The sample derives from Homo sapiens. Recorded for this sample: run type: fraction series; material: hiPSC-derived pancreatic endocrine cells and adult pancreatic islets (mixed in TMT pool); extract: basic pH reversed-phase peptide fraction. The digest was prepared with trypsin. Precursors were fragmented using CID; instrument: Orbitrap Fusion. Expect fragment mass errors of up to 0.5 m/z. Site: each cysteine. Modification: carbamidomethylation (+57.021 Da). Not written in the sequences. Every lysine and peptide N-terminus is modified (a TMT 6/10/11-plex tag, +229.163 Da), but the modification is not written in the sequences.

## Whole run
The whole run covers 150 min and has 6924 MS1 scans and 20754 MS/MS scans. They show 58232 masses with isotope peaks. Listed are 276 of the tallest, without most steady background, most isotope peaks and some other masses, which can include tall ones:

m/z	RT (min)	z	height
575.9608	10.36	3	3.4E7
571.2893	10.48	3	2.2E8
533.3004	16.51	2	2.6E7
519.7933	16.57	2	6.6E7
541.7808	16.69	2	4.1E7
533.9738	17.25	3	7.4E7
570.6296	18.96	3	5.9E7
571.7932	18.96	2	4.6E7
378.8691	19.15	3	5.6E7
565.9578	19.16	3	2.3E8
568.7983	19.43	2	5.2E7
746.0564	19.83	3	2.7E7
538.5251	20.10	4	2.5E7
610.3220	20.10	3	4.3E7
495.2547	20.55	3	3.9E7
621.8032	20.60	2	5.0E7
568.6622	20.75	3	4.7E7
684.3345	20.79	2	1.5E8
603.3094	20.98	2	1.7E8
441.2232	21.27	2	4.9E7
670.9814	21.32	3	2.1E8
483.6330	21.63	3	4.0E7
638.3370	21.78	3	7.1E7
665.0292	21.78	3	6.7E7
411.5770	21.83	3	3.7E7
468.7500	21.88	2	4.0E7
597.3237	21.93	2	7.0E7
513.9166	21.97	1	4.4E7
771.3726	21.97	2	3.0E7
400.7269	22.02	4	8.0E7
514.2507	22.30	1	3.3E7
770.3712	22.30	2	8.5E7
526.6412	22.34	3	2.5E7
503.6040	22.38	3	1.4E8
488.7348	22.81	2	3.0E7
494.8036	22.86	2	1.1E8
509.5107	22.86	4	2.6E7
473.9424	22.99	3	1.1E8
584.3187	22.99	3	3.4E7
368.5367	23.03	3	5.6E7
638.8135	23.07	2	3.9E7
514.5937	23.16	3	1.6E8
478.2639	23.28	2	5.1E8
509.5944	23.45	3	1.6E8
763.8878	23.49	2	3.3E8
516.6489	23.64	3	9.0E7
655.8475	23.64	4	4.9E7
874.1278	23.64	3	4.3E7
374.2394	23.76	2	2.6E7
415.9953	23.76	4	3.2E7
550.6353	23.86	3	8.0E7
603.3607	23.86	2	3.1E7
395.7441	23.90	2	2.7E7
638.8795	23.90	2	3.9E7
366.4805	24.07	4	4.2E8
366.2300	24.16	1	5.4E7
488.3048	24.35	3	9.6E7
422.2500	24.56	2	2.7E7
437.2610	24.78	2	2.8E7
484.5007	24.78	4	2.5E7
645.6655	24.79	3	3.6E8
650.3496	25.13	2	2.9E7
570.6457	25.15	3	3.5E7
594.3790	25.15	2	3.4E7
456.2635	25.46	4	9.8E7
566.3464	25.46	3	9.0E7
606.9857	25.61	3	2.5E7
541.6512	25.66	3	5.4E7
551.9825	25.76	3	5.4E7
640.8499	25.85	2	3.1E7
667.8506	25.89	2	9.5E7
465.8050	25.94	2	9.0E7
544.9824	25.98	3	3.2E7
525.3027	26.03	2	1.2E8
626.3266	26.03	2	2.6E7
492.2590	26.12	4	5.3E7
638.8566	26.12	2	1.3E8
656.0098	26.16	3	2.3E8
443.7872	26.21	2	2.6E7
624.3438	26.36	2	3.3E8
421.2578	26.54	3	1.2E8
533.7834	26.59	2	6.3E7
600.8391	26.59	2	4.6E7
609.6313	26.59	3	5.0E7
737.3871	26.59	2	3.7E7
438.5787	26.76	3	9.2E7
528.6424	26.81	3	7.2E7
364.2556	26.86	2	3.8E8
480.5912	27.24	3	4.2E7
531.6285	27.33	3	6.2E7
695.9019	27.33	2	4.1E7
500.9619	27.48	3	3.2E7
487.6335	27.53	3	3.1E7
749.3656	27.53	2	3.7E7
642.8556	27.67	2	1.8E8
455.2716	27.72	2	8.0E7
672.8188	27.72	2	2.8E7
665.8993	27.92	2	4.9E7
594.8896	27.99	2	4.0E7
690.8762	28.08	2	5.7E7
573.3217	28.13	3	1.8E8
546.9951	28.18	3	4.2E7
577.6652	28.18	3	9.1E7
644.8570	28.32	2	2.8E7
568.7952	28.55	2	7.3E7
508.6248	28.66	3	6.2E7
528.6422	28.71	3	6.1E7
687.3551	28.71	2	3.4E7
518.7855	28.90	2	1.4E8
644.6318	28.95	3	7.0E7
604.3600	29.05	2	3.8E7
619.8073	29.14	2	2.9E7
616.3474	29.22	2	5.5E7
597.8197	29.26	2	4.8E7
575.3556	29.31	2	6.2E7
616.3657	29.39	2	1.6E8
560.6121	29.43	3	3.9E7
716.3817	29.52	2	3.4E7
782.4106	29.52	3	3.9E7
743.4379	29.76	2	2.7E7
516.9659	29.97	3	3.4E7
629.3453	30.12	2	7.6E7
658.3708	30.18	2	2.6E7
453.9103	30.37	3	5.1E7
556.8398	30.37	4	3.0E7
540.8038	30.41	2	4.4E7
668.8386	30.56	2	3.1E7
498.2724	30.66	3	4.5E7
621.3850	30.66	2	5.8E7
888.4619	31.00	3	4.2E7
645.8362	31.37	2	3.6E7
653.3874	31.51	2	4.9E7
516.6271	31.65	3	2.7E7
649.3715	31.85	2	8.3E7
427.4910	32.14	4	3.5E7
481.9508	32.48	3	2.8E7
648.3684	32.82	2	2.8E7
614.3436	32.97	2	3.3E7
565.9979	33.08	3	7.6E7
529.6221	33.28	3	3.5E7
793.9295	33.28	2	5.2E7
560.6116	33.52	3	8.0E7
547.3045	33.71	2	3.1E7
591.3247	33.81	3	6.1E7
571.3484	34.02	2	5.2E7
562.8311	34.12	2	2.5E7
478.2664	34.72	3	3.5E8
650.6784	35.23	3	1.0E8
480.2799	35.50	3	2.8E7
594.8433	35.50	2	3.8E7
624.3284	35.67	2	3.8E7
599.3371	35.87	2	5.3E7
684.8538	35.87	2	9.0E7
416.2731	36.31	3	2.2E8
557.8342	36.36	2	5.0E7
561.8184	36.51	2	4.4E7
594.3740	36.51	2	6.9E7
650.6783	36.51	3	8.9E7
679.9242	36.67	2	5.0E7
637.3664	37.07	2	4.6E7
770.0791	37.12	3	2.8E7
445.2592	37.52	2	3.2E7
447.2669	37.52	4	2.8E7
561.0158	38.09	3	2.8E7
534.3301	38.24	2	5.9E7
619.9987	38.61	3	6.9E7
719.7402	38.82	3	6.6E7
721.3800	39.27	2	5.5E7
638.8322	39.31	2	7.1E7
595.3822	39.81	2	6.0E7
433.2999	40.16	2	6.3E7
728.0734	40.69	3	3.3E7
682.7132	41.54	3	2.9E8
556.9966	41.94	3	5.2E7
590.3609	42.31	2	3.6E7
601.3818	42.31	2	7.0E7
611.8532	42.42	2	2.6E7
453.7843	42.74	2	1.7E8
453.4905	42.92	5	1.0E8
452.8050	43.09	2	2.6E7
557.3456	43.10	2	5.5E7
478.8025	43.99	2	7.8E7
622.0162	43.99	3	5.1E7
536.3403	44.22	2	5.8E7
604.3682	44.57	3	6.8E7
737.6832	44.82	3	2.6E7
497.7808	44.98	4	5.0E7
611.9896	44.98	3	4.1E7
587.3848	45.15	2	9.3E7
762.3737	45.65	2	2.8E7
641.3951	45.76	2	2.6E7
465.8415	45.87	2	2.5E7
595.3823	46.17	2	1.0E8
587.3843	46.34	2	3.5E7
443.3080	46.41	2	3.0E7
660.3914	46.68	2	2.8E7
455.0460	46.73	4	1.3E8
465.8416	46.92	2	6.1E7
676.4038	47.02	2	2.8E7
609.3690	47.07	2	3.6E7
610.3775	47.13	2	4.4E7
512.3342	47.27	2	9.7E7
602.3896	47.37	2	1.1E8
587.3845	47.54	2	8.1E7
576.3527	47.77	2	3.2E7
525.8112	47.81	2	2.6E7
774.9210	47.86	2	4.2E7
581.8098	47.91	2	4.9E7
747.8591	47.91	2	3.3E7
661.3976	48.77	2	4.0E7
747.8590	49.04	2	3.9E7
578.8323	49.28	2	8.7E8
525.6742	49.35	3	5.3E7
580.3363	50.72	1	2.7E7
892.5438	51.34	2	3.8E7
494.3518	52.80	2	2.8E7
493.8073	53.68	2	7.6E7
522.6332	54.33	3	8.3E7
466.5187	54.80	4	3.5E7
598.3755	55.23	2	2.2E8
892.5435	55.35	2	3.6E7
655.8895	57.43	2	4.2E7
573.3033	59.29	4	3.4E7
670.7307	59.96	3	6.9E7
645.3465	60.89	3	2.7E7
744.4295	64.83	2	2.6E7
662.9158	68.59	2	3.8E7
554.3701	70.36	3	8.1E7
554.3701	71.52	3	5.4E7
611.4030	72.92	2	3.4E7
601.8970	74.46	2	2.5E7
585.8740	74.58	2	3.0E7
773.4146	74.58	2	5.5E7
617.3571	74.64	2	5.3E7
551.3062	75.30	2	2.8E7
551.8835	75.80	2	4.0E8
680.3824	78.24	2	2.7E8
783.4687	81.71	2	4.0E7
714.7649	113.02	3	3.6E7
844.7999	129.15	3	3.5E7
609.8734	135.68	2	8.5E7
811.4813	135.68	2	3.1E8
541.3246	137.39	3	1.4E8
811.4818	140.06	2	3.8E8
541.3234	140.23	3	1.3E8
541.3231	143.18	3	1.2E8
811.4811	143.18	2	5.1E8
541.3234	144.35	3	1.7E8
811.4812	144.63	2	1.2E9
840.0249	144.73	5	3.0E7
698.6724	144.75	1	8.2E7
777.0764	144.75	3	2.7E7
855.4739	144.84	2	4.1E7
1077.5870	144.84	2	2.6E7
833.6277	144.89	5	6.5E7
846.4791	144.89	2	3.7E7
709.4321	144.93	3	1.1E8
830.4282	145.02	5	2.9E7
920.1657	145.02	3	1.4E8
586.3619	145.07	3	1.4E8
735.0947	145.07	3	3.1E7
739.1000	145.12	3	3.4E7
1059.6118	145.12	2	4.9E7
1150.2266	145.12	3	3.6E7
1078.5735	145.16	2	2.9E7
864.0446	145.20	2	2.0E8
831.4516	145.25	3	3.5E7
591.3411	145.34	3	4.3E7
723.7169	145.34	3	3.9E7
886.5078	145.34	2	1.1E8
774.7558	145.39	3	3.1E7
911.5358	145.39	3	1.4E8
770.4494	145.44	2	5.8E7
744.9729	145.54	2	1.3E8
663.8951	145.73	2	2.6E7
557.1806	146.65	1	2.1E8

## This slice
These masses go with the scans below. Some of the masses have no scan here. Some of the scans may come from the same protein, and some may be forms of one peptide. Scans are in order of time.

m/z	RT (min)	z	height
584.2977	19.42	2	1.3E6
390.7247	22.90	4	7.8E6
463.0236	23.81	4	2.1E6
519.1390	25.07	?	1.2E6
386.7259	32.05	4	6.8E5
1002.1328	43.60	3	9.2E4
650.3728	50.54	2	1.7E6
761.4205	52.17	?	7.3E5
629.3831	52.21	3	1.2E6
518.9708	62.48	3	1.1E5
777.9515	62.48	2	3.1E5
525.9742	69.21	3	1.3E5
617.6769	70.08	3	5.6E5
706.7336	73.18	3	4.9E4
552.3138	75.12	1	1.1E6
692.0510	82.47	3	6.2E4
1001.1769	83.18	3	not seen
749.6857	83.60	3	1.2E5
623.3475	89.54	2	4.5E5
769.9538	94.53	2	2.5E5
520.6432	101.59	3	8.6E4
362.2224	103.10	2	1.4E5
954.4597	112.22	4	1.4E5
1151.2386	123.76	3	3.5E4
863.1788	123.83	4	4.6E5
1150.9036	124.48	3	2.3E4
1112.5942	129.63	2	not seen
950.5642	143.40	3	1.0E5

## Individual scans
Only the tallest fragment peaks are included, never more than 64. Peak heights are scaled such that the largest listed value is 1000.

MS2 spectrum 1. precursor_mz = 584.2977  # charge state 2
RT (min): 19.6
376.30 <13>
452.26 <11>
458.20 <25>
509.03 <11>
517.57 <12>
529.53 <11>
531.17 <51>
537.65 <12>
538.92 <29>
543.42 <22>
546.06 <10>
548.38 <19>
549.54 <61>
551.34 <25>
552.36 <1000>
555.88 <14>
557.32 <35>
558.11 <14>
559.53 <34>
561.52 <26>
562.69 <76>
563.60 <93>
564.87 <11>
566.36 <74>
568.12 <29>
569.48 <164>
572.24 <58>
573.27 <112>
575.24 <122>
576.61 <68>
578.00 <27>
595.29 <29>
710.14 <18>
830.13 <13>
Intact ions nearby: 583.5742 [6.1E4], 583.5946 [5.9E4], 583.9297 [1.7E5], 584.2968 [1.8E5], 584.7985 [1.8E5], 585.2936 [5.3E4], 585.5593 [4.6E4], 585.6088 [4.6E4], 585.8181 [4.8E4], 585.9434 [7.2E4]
What each peak is:
595.29	y5
458.20	b2 +ID
573.27	b3 +D
575.24	precursor-18^2+
Candidate: IDDVSSM(ox)R (55%); LDDYQER (30%)
Different peptides fit this precursor.

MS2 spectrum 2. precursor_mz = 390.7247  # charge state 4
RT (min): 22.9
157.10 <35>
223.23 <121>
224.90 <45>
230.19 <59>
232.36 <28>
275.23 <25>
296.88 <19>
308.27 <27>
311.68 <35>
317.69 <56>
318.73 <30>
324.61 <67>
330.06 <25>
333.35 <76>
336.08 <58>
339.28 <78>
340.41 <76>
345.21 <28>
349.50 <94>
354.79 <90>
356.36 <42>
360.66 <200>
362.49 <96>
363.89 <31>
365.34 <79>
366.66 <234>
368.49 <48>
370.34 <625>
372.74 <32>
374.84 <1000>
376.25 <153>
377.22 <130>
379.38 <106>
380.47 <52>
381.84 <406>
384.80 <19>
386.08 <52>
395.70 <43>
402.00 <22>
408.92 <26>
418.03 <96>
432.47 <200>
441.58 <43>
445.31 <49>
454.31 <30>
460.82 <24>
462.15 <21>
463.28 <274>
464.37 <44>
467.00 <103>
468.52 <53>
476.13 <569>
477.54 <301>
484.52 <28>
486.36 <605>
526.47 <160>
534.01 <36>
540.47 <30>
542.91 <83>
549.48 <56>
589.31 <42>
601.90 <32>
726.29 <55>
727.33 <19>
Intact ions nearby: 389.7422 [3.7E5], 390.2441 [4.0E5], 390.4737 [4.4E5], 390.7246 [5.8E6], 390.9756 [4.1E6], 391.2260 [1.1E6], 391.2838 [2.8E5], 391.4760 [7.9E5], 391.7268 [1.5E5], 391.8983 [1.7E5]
What each peak is:
376.25	y1 +K
463.28	y2 +S
349.50	y4^2+ +SM(ox)
418.03	y5^2+ +H
486.36	y6^2+ +H
542.91	y7^2+ +I
362.49	y7^3+
589.31	b3 +FVI
726.29	b4 +H
432.47	b5^2+ +H
366.66	b7^3+ +SM(ox)
445.31	y2-18
354.79	b4-18^2+
467.00	b6-18^2+
476.13	b6^2+ or b2
464.37	y2 M+1
727.33	b4 M+1
Candidate: FVIHHSM(ox)SK (99%)

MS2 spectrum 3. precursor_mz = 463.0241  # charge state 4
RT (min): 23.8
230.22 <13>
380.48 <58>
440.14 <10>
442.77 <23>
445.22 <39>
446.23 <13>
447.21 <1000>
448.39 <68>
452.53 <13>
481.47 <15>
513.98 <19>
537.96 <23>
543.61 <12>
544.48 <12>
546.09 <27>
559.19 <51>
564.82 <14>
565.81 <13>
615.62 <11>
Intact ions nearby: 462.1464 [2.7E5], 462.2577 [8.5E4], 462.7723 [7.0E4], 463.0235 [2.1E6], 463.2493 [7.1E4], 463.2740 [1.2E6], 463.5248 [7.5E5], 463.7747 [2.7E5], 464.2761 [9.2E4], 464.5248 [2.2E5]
What each peak is:
380.48	y5^2+
445.22	y6^2+ +E
546.09	b7^2+
Candidate: RM(ox)SLVEEGAVKR (90%)

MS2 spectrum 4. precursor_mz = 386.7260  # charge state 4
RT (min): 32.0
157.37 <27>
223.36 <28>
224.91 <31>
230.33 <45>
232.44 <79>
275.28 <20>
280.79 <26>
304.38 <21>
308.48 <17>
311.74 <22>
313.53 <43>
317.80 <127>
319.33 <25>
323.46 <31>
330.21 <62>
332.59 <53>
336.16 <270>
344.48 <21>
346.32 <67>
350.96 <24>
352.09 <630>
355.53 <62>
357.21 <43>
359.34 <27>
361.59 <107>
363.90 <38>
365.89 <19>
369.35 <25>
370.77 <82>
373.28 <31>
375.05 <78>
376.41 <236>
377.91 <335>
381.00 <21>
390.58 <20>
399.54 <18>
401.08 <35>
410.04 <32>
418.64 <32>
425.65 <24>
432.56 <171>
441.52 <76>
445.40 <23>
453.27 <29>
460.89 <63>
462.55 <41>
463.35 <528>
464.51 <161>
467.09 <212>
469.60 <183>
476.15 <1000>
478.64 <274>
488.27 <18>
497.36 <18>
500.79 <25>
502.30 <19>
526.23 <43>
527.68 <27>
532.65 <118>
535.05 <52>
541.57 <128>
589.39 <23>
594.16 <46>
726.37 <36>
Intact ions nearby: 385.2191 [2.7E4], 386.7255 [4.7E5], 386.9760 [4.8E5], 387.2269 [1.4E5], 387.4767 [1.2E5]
Compared with scan 2, the neutral mass is about 15.99 Da lighter. The peaks in common include scan 2's b3, b4, b5^2+, y1 and y2. Shifted by that mass, divided by the ion's charge: that scan's b7^3+ to 361.59, y6^2+ to 478.64.
What each peak is:
376.41	y1 +K
463.35	y2 +S
478.64	y6^2+
589.39	b3 +FVI
726.37	b4 +H
432.56	b5^2+ +H
317.80	b6^3+ +S
541.57	b7^2+ +M
361.59	b7^3+
467.09	b6-18^2+
532.65	b7-18^2+
476.15	b6^2+ or b2
464.51	y2 M+1
Candidate: FVIHHSMSK (98%)

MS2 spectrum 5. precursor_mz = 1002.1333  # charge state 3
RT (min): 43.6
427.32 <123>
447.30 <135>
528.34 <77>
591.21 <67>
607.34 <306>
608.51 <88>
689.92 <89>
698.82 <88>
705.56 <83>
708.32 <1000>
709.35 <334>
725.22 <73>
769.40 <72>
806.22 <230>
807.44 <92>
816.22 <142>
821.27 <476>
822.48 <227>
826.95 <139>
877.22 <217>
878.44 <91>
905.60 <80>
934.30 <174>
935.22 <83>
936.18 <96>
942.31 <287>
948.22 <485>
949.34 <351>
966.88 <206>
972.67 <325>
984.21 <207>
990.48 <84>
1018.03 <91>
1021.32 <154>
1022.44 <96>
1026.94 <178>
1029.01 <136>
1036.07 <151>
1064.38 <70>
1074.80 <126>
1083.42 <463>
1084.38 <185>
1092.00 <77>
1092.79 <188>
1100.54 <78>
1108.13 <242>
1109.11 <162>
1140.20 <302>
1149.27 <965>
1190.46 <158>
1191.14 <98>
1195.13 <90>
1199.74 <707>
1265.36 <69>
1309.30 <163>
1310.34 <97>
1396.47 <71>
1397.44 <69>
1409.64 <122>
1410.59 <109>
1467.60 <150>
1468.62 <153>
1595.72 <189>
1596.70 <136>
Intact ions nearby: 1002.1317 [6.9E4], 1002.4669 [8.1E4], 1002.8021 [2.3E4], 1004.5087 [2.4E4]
What each peak is:
447.30	y2 +KA
607.34	y3 +C
708.32	y4 +T
821.27	y5 +I
934.30	y6 +L
1021.32	y7 +S
1265.36	y9 +DE
1409.64	y11 +GS
769.40	y12^2+ +Q
905.60	y15^2+ +NSA
1029.01	y17^2+ +CS
1064.38	y18^2+ +A
591.21	b4
806.22	b6 +SQ
877.22	b7 +A
948.22	b8 +A
1108.13	b9 +C
1195.13	b10 +S
1309.30	b11 +N
1396.47	b12 +S
698.82	b12^2+
1467.60	b13 +A
826.95	b15^2+ +QG
1036.07	b19^2+
1092.79	b20^2+ +L
1149.27	b21^2+ +I
1199.74	b22^2+ +T
725.22	b13-18^2+
1026.94	b19-18^2+
1083.42	b20-18^2+
1140.20	b21-18^2+
1190.46	b22-18^2+
608.51	y3 M+1
709.35	y4 M+1
935.22	y6 M+1
949.34	b8 M+1
1022.44	y7 M+1
1109.11	b9 M+1
1310.34	b11 M+1
1397.44	b12 M+1
1410.59	y11 M+1
1468.62	b13 M+1
Candidate: GGSCSQAACSNSAQGSDESLITCKA (99%)

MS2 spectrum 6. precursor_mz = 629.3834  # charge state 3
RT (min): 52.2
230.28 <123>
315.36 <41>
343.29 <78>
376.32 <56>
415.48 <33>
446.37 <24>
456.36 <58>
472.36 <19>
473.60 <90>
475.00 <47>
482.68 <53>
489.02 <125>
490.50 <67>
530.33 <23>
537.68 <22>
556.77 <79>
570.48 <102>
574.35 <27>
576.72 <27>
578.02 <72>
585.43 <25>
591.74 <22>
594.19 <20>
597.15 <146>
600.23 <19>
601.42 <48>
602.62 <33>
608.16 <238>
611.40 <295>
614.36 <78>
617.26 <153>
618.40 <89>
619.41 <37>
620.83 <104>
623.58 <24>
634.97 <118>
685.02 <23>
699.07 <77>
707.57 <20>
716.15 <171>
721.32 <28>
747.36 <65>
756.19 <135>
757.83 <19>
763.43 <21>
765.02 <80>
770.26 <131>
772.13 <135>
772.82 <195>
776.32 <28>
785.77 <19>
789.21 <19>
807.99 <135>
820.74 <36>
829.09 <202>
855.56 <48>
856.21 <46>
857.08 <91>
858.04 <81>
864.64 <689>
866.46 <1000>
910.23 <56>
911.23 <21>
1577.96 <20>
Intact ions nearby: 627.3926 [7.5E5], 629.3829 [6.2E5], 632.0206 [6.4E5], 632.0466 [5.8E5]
What each peak is:
376.32	y1 +K
490.50	y2 +N
747.36	y4 +EQ
716.15	y7^2+ +YKY
772.82	y8^2+ +L
343.29	b1 +I
456.36	b2 +L
489.02	b4^2+ +YK
570.48	b5^2+ +Y
699.07	b7^2+ +EQ
756.19	b8^2+ +N
472.36	y2-18
763.43	y8-18^2+
315.36	a1
623.58	precursor-18^3+
Candidate: ILYKYEQNK (99%)

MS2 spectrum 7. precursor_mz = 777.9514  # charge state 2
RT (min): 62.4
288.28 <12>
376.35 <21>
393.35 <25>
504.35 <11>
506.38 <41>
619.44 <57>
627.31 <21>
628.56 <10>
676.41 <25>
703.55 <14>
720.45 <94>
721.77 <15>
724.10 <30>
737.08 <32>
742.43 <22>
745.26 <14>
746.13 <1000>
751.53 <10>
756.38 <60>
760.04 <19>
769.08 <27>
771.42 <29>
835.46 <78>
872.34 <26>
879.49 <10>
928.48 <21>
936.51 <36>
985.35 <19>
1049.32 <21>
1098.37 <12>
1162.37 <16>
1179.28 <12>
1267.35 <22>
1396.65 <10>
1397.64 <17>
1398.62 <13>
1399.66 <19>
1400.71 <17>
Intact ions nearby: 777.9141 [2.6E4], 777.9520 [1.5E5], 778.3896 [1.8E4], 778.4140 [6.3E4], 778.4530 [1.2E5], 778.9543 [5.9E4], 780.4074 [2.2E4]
What each peak is:
376.35	y1 +K
504.35	y2 +Q
835.46	y5 +PSM(ox)
936.51	y6 +T
393.35	b1 +Y
506.38	b2 +L
619.44	b3 +L
720.45	b4 +T
769.08	precursor-18^2+
Candidate: YLLTPSM(ox)QK (99%)

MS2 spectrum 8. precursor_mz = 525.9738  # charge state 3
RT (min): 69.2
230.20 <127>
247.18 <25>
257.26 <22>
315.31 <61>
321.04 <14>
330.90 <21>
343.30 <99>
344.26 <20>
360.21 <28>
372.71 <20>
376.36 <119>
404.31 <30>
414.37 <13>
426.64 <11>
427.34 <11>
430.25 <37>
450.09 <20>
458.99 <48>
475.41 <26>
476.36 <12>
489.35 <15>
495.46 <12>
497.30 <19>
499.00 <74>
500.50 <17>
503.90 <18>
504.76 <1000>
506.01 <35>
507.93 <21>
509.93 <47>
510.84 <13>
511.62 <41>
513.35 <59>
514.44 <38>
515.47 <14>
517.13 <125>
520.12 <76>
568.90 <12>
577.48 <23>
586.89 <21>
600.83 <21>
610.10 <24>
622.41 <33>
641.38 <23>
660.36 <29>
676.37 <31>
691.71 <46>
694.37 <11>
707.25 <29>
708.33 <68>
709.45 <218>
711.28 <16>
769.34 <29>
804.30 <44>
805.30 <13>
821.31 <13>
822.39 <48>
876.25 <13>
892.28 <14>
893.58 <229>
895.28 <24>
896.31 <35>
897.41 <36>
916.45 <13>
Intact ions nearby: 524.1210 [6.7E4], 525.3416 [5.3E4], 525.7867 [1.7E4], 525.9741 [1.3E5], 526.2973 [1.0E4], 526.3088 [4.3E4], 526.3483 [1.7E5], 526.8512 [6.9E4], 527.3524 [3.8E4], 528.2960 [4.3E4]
What each peak is:
376.36	y1 +K
513.35	y2 +H
660.36	y3 +F
404.31	y4^2+ +M(ox)
641.38	b4
769.34	b5 +Q
600.83	b8^2+ +M(ox)FH
Candidate: AINLQM(ox)FHK (90%)

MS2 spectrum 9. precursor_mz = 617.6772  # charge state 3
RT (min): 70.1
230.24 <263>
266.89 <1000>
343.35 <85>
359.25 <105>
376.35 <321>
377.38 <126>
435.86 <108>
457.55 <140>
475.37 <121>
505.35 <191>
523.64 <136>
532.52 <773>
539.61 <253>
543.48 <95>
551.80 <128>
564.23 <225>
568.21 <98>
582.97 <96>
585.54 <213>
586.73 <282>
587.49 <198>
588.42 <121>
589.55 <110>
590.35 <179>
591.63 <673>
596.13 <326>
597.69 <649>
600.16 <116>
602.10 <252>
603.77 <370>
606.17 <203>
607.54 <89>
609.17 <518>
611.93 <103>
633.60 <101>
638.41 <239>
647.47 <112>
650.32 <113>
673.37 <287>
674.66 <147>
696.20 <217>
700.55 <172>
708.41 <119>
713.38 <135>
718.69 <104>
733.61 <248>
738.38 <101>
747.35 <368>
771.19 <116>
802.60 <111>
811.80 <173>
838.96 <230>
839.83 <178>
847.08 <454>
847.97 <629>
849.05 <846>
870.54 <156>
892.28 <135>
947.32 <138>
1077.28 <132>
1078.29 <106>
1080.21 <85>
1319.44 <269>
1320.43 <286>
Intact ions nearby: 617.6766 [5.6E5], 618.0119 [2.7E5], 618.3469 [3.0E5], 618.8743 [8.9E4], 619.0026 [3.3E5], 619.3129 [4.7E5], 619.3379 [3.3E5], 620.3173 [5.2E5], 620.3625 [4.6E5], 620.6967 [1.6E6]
What each peak is:
532.52	y2 +KR
266.89	y2^2+
647.47	y3 +D
718.69	y10^2+
747.35	y11^2+ +G
359.25	b1 +E
602.10	b3 +GW
673.37	b4 +A
1319.44	b10
838.96	b11^2+ +K
611.93	precursor-18^3+
Candidate: EGWAPASYIDKR (98%)

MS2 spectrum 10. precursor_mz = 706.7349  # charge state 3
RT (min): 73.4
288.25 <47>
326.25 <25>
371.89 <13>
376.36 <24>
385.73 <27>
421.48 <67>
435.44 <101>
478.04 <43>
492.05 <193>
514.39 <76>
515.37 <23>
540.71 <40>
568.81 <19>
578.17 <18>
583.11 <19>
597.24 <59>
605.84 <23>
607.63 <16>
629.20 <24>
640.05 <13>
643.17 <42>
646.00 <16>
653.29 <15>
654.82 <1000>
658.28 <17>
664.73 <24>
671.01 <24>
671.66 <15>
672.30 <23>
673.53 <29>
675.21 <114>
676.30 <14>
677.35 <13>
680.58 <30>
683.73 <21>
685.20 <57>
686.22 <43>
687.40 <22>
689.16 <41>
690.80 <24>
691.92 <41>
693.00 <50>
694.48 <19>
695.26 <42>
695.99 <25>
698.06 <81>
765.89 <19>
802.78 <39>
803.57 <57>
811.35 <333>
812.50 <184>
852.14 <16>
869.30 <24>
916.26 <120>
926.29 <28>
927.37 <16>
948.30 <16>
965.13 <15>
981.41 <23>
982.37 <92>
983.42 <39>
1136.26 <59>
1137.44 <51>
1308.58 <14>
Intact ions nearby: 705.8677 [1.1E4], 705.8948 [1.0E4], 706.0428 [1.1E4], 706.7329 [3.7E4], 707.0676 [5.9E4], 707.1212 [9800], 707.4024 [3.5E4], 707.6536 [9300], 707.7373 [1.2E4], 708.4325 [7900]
What each peak is:
288.25	y2 +IR
643.17	y5 +EPE
811.35	y7 +PA
926.29	y8 +D
675.21	y12^2+
385.73	b4^2+
869.30	b5 +V
435.44	b5^2+
982.37	b6 +L
492.05	b6^2+
654.82	b9^2+ +PLD
916.26	b14^2+
812.50	y7 M+1
927.37	y8 M+1
983.42	b6 M+1
Candidate: RQQQVLPLDPAEPEIR (99%)

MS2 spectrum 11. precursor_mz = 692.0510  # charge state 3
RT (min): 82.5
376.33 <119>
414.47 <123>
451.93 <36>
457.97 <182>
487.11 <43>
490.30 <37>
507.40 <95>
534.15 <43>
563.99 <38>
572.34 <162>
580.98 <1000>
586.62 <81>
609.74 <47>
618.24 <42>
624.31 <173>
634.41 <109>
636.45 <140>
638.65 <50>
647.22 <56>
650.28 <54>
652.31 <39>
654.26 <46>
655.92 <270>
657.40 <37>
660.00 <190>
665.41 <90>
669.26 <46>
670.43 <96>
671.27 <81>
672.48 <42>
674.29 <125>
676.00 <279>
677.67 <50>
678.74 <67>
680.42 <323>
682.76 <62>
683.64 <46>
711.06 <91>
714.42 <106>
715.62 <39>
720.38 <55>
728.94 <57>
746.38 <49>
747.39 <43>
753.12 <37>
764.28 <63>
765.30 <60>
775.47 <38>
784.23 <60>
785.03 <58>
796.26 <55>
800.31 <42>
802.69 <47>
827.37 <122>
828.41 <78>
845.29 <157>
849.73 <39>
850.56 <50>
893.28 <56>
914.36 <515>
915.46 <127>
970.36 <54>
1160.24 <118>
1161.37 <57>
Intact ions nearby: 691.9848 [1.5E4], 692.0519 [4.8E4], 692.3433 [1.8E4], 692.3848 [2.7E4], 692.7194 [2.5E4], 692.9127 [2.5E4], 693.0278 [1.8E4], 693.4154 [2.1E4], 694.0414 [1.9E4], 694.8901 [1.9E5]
What each peak is:
376.33	y1 +K
507.40	y2 +M
636.45	y3 +E
764.28	y4 +Q
580.98	y8^2+
624.31	y9^2+ +S
680.42	y10^2+ +L
586.62	b4
714.42	b5 +Q
827.37	b6 +L
414.47	b6^2+
914.36	b7 +S
457.97	b7^2+
655.92	b11^2+
490.30	y2-17
746.38	y4-18
711.06	b12-18^2+
715.62	b5 M+1
828.41	b6 M+1
915.46	b7 M+1
Candidate: LSGVQLSPGNQQEMK (99%)

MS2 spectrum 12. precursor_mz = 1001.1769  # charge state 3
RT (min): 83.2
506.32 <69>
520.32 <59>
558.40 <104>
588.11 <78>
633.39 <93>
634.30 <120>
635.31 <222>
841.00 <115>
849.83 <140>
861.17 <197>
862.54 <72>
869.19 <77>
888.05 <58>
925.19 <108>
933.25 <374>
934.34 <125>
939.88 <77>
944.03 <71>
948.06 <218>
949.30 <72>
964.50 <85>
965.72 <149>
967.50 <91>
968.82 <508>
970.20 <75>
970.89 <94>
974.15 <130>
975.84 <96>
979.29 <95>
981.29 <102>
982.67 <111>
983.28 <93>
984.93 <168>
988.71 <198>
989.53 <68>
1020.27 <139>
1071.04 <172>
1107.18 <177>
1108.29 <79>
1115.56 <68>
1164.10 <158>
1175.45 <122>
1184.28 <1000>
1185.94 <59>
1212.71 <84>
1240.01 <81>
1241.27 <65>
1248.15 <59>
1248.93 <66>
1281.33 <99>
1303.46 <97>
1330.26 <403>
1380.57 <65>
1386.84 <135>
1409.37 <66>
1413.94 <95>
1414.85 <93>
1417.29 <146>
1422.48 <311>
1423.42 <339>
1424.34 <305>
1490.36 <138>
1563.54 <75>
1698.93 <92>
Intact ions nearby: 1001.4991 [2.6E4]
What each peak is:
520.32	y3 +SGK
633.39	y4 +I
1175.45	y8
588.11	y8^2+
925.19	y14^2+
1071.04	y16^2+ +YQ
1184.28	y18^2+ +PE
1248.93	y19^2+ +Q(deam)
1330.26	y20^2+ +Y
635.31	b3 +LYQ(deam)
1281.33	b8
1380.57	b9 +V
849.83	b12^2+ +STE
1241.27	b18^2+
968.82	b14-18^2+
861.17	b5 or y13^2+
Candidate: LYQ(deam)PEYQEVSTEEQREEISGK (50%); LYQPEYQEVSTEEQREEISGK with an M+1 precursor (45%)
The 1 Da shift has two readings: isotope or deamidation.

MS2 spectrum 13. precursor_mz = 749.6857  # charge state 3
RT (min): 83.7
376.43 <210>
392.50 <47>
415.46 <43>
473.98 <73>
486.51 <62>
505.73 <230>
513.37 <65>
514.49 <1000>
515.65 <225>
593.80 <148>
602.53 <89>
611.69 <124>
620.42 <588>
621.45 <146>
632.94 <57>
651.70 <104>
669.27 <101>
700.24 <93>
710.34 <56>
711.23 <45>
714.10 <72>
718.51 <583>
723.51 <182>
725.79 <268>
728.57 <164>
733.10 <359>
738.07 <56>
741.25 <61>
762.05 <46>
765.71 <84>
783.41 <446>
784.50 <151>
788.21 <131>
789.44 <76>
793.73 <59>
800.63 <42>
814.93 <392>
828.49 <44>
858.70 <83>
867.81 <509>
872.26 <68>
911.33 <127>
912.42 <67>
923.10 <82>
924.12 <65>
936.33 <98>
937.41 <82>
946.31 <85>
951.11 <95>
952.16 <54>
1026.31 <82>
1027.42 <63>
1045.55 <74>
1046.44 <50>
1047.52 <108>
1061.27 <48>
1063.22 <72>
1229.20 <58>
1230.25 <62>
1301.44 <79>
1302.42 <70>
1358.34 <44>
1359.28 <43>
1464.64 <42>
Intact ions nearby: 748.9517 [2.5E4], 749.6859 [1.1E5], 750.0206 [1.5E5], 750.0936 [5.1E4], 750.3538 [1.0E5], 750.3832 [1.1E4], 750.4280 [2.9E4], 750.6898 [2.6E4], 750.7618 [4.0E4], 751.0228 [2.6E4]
What each peak is:
376.43	y1 +K
620.42	y3 +DE
783.41	y4 +Y
392.50	y4^2+
473.98	y5^2+ +Y
669.27	y8^2+ +DCD
762.05	y9^2+ +W
867.81	y11^2+ +PN
415.46	b2 +QG
514.49	b3 +V
725.79	b5 +PN
593.80	b8^2+ +WDC
651.70	b9^2+ +D
1464.64	b10 +Y
733.10	b10^2+
872.26	b12^2+ +YD
858.70	y11-18^2+
486.51	a3
602.53	y3-18 or y7-18^2+
611.69	y7^2+ or b4
515.65	b3 M+1
621.45	y3 M+1
784.50	y4 M+1
Candidate: QGVPNWDCDYYDEK (99%)

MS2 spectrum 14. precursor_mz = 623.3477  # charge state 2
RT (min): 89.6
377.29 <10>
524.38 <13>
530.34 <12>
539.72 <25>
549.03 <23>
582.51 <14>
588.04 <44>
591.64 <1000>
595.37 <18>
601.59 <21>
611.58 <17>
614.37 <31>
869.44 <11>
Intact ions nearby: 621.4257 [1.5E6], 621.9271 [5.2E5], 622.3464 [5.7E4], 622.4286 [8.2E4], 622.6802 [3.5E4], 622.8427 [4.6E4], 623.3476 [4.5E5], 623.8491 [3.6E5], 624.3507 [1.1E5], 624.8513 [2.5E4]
What each peak is:
377.29	b1 +F
524.38	b2 +F
614.37	precursor-18^2+
Candidate: FFVM(ox)TSLR (90%)

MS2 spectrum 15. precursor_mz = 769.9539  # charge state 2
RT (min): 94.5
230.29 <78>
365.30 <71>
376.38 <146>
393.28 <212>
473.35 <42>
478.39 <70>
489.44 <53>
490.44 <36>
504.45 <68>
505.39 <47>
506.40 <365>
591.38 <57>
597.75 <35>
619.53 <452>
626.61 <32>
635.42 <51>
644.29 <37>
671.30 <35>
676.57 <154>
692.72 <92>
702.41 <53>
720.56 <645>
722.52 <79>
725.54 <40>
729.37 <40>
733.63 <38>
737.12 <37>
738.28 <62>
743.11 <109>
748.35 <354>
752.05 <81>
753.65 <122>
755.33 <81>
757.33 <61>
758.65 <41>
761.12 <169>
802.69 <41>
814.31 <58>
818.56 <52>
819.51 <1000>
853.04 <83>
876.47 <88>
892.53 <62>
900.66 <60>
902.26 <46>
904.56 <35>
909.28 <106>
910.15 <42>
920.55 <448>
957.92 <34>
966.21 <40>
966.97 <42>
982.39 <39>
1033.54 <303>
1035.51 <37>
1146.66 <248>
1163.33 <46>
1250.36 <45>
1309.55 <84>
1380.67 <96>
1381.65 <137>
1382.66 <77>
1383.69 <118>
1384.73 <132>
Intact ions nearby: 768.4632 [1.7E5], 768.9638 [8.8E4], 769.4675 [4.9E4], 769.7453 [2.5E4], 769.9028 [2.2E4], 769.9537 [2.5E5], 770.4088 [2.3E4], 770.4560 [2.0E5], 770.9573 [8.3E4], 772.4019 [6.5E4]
Against scan 7, the neutral mass is about 16.00 Da lighter. Recurring here: scan 7's b1, b2, b3, b4, y1 and y2. Moved by the same mass: that scan's y5 to 819.51, y6 to 920.55.
What each peak is:
376.38	y1 +K
504.45	y2 +Q
635.42	y3 +M
722.52	y4 +S
819.51	y5 +P
920.55	y6 +T
1033.54	y7 +L
393.28	b1 +Y
506.40	b2 +L
619.53	b3 +L
720.56	b4 +T
904.56	b6 +PS
1035.51	b7 +M
702.41	b4-18
365.30	a1
478.39	a2
591.38	a3
1146.66	y8 or b8-17
761.12	precursor-18^2+
Candidate: YLLTPSMQK (99%)

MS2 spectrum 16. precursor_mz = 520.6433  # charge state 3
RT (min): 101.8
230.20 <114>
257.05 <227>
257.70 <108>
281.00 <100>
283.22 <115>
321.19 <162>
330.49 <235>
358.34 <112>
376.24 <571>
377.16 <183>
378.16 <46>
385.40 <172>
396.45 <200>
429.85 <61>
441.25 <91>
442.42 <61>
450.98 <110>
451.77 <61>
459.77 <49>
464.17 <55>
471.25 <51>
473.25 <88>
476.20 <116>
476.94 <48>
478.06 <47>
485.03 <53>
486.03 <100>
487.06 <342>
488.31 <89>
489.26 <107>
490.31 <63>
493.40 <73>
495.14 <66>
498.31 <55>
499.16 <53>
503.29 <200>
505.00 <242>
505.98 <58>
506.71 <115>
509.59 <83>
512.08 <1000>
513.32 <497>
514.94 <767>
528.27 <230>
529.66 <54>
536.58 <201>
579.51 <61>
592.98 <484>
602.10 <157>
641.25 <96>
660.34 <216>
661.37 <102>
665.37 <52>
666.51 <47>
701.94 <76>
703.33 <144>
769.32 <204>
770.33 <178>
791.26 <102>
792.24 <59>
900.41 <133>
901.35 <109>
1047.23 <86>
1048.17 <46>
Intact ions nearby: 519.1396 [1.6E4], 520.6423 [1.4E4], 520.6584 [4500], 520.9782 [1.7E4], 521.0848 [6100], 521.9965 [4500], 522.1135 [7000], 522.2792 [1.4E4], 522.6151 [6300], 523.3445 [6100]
Relative to scan 8, the neutral mass is about 15.99 Da lighter. Shared peaks include that scan's b4, b5, y1, y2 and y3. Shifted by that mass, divided by the ion's charge: scan 8's b8^2+ to 592.98, y4^2+ to 396.45.
What each peak is:
376.24	y1 +K
513.32	y2 +H
660.34	y3 +F
791.26	y4 +M
396.45	y4^2+
528.27	b3 +AIN
641.25	b4 +L
321.19	b4^2+
769.32	b5 +Q
385.40	b5^2+
900.41	b6 +M
450.98	b6^2+
592.98	b8^2+ +FH
514.94	precursor-18^3+
377.16	y1 M+1
661.37	y3 M+1
792.24	y4 M+1
Candidate: AINLQMFHK (99%)

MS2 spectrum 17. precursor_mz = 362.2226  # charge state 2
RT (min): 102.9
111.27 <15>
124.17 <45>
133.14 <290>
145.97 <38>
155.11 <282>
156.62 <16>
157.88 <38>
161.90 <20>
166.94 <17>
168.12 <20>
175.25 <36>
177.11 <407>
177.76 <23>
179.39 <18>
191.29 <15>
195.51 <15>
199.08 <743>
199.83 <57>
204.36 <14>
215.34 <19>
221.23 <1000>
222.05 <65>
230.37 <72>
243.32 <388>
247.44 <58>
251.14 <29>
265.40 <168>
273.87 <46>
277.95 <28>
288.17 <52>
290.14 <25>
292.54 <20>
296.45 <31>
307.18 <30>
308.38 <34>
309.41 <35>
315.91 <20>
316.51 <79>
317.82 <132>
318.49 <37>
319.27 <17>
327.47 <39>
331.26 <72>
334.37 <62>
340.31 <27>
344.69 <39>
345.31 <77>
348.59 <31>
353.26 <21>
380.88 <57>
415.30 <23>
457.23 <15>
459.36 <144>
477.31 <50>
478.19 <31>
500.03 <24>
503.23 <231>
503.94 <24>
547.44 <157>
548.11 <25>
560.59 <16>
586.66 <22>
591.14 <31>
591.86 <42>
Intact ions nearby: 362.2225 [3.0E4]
What each peak is: -
Candidate: no reliable match

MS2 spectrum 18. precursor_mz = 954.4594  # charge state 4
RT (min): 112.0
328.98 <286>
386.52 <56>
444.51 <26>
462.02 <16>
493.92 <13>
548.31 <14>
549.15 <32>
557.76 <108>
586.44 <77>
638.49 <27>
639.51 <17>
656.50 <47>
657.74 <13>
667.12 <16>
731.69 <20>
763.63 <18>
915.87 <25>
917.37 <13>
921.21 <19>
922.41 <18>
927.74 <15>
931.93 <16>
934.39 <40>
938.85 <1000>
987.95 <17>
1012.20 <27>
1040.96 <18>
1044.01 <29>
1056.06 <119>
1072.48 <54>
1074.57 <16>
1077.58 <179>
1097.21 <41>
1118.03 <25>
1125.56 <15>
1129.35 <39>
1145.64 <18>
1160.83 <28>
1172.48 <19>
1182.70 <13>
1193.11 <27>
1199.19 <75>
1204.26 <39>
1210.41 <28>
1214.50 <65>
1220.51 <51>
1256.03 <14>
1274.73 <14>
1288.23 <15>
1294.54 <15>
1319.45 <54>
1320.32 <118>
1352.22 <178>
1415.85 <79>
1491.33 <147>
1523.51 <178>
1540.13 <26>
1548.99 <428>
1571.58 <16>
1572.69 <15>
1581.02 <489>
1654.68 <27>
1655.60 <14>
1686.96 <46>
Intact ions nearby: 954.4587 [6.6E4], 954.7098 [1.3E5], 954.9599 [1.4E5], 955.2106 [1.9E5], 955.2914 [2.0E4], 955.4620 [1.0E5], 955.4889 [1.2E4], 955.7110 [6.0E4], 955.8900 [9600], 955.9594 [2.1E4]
What each peak is:
656.50	y5
328.98	y5^2+
386.52	y6^2+ +D
557.76	y9^2+ +QVD
1077.58	y27^3+
586.44	b4
1044.01	b16^2+
1072.48	b17^2+ +G
1129.35	b18^2+ +L
1415.85	b23^2+
638.49	y5-18
1654.68	y14-17
1655.60	y14-17 M+1
Candidate: AVGEPM(ox)RPLAEECCQLGLGLCDQVDDPDLRR (99%)

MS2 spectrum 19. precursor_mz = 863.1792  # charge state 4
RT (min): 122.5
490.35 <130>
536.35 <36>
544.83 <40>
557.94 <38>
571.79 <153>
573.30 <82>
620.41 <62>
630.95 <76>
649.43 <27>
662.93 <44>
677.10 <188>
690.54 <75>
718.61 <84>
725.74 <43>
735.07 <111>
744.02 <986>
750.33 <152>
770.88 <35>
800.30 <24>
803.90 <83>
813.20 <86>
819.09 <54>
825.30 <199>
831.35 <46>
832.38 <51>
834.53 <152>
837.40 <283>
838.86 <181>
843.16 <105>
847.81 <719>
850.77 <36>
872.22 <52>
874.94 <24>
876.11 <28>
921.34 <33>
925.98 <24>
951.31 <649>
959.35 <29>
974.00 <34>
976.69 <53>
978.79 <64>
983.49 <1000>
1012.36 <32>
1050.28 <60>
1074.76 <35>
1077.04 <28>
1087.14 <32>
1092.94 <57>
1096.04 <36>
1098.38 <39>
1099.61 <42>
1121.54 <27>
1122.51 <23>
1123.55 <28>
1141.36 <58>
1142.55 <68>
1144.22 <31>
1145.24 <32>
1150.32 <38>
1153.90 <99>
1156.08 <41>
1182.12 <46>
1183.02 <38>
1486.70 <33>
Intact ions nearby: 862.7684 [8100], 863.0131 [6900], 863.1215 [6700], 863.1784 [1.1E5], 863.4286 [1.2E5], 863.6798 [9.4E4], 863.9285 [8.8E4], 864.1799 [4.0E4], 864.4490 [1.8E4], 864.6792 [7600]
What each peak is: -
Candidate: no peptide assigned

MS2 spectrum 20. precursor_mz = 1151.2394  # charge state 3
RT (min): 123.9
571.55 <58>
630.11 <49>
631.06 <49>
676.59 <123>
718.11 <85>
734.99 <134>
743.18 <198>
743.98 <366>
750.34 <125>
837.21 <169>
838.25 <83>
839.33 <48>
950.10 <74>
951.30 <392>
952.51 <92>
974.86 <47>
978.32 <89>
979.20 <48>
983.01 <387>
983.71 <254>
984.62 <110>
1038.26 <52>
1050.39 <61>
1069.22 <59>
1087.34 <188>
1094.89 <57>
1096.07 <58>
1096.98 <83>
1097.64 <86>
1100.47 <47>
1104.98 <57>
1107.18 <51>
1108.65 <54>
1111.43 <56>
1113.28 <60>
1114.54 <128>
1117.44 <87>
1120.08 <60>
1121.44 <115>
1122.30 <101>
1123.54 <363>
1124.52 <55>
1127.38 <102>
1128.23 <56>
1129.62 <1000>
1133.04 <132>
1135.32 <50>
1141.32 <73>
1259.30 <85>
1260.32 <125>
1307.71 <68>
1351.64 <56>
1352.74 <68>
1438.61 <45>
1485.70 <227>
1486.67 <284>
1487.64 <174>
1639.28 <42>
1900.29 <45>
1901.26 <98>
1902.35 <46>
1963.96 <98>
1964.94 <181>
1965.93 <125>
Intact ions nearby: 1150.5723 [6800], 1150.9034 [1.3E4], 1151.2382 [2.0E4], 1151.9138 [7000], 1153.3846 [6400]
What each peak is:
837.21	y6
1087.34	y8 +HI
1259.30	y10 +N(deam)G
630.11	y10^2+
1485.70	y12 +PE
743.18	y12^2+
750.34	b2 +YK
978.32	b4 +VE
571.55	b5^2+ +Y
1351.64	b7 +PI
676.59	b7^2+
1964.94	b12
983.01	b12^2+
1096.07	b14^2+ +PE
1127.38	y9-17
1097.64	y18-18^2+
1123.54	b5-18
838.25	y6 M+1
979.20	b4 M+1
1128.23	y9-17 M+1
1965.93	b12 M+1
Candidate: YKVEYPIM(ox)YSTDPEN(deam)GHIFNCIQR with an M+2 precursor (55%)

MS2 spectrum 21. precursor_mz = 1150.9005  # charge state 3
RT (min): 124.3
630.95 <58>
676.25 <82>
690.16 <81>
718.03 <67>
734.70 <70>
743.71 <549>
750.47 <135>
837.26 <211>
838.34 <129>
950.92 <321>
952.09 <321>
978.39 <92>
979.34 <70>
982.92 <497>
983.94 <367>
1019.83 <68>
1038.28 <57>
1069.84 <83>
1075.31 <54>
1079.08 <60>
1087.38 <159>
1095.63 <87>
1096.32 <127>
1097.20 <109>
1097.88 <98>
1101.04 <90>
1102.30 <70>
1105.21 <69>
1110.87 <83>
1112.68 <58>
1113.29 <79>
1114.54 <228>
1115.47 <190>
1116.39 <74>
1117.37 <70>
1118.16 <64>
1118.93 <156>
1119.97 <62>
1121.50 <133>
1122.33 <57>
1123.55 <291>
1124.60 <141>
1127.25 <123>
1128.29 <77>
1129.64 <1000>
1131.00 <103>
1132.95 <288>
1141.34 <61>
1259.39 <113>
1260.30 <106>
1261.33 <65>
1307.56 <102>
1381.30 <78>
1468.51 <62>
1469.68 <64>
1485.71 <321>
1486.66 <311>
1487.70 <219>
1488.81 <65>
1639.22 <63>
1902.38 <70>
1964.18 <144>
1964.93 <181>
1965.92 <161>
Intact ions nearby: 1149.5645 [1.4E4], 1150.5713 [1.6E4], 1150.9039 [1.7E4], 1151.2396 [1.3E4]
What each peak is:
690.16	y5
837.26	y6 +F
1087.38	y8 +HI
1259.39	y10 +N(deam)G
1485.71	y12 +PE
743.71	y12^2+
1019.83	y23^3+
750.47	b2 +YK
978.39	b4 +VE
676.25	b7^2+ +YPI
982.92	b12^2+
1096.32	b14^2+ +PE
1307.56	b18^2+
1123.55	b5-18
838.34	y6 M+1
979.34	b4 M+1
1260.30	y10 M+1
1486.66	y12 M+1
Candidate: YKVEYPIM(ox)YSTDPEN(deam)GHIFNCIQR with an M+1 precursor (55%)

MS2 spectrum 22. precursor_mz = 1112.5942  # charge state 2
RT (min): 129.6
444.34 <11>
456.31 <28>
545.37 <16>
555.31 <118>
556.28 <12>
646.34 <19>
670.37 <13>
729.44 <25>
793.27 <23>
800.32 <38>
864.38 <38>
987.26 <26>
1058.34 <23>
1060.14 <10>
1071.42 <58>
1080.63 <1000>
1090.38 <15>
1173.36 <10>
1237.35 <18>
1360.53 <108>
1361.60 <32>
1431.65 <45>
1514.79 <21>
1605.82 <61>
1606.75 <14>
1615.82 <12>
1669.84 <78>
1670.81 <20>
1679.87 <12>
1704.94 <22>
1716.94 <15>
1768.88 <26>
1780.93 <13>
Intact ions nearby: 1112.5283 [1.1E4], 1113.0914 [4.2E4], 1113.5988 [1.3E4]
What each peak is:
456.31	y4
555.31	y5 +V
670.37	y6 +D
987.26	y9 +STE
1360.53	y12 +PYL
1431.65	y13 +A
545.37	b3 +TLT
646.34	b4 +T
793.27	b5 +M(ox)
864.38	b6 +A
1669.84	b13
1768.88	b14 +V
556.28	y5 M+1
1361.60	y12 M+1
1670.81	b13 M+1
Candidate: TLTTM(ox)APYLSTEDVPLAR (99%)

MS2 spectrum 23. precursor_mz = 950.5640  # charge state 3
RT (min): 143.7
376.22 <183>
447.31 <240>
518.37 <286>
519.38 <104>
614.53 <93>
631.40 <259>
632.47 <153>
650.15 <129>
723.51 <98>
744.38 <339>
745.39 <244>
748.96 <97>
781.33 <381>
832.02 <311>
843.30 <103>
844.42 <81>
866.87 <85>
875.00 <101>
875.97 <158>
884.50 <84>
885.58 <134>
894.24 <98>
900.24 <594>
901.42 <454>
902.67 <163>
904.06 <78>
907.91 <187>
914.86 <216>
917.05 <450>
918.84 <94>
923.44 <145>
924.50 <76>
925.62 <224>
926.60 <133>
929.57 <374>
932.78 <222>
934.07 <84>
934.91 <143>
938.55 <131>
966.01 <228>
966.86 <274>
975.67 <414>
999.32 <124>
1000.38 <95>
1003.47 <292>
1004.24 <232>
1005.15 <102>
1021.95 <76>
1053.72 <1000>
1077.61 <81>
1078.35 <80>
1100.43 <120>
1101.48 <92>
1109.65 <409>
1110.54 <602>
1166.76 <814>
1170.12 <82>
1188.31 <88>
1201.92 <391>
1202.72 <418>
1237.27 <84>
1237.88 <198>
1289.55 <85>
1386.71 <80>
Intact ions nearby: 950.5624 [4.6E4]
What each peak is:
376.22	y1 +K
447.31	y2 +A
518.37	y3 +A
631.40	y4 +L
744.38	y5 +L
885.58	b4
781.33	b10^2+
832.02	b11^2+ +T
975.67	b14^2+ +STV
1053.72	b16^2+ +GV
1110.54	b17^2+ +L
1166.76	b18^2+ +L
1201.92	b19^2+ +A
1237.88	b20^2+ +A
917.05	b13-18^2+
875.97	y15^2+ or b12^2+
519.38	y3 M+1
Candidate: KAVQLTQ(deam)AM(ox)DTSTVGVLLAAK (60%)

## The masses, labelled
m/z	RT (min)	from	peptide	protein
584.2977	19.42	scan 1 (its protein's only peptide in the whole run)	IDDVSSM(ox)R (uncertain)	KSR1, if the peptide is right (rests on one peptide)
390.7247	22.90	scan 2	FVIHHSM(ox)SK	RECQL
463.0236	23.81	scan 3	RM(ox)SLVEEGAVKR	PYGM
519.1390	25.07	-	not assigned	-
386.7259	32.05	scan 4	FVIHHSMSK	RECQL
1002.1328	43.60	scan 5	GGSCSQAACSNSAQGSDESLITCKA	HLA-C
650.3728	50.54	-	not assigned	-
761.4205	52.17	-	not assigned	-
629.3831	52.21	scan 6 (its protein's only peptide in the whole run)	ILYKYEQNK	GNA11 (rests on one peptide)
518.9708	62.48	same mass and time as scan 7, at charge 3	YLLTPSM(ox)QK	PSMG2
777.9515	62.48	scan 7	YLLTPSM(ox)QK	PSMG2
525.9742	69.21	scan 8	AINLQM(ox)FHK	RUFY1
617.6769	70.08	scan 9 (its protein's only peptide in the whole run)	EGWAPASYIDKR	SH3PXD2A (rests on one peptide)
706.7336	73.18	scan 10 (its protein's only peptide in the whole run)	RQQQVLPLDPAEPEIR	RAI1 (rests on one peptide)
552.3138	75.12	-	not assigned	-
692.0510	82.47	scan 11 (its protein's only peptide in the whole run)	LSGVQLSPGNQQEMK	DIXDC1 (rests on one peptide)
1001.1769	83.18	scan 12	LYQ(deam)PEYQEVSTEEQREEISGK (uncertain)	HYOU1
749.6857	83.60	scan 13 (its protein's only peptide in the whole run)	QGVPNWDCDYYDEK	MARS2 (rests on one peptide)
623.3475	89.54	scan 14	FFVM(ox)TSLR	SLC25A1
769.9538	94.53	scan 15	YLLTPSMQK	PSMG2
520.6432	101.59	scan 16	AINLQMFHK	RUFY1
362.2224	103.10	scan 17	not assigned	-
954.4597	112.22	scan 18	AVGEPM(ox)RPLAEECCQLGLGLCDQVDDPDLRR	IPO4
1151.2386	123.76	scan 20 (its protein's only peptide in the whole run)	YKVEYPIM(ox)YSTDPEN(deam)GHIFNCIQR with an M+2 precursor (uncertain)	MGST3, if the peptide is right (rests on one peptide)
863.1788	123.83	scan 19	not assigned	-
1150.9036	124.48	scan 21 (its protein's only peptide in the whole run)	YKVEYPIM(ox)YSTDPEN(deam)GHIFNCIQR with an M+1 precursor (uncertain)	MGST3, if the peptide is right (rests on one peptide)
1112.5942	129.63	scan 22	TLTTM(ox)APYLSTEDVPLAR	IPO4
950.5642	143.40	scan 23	KAVQLTQ(deam)AM(ox)DTSTVGVLLAAK (uncertain)	SEC31A, if the peptide is right

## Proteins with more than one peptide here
- Scans 18 and 22: 2 peptides of Importin-4 (IPO4, Q8TEX9). These scans cover residues 183-200 and 554-584 of its 1081 residues.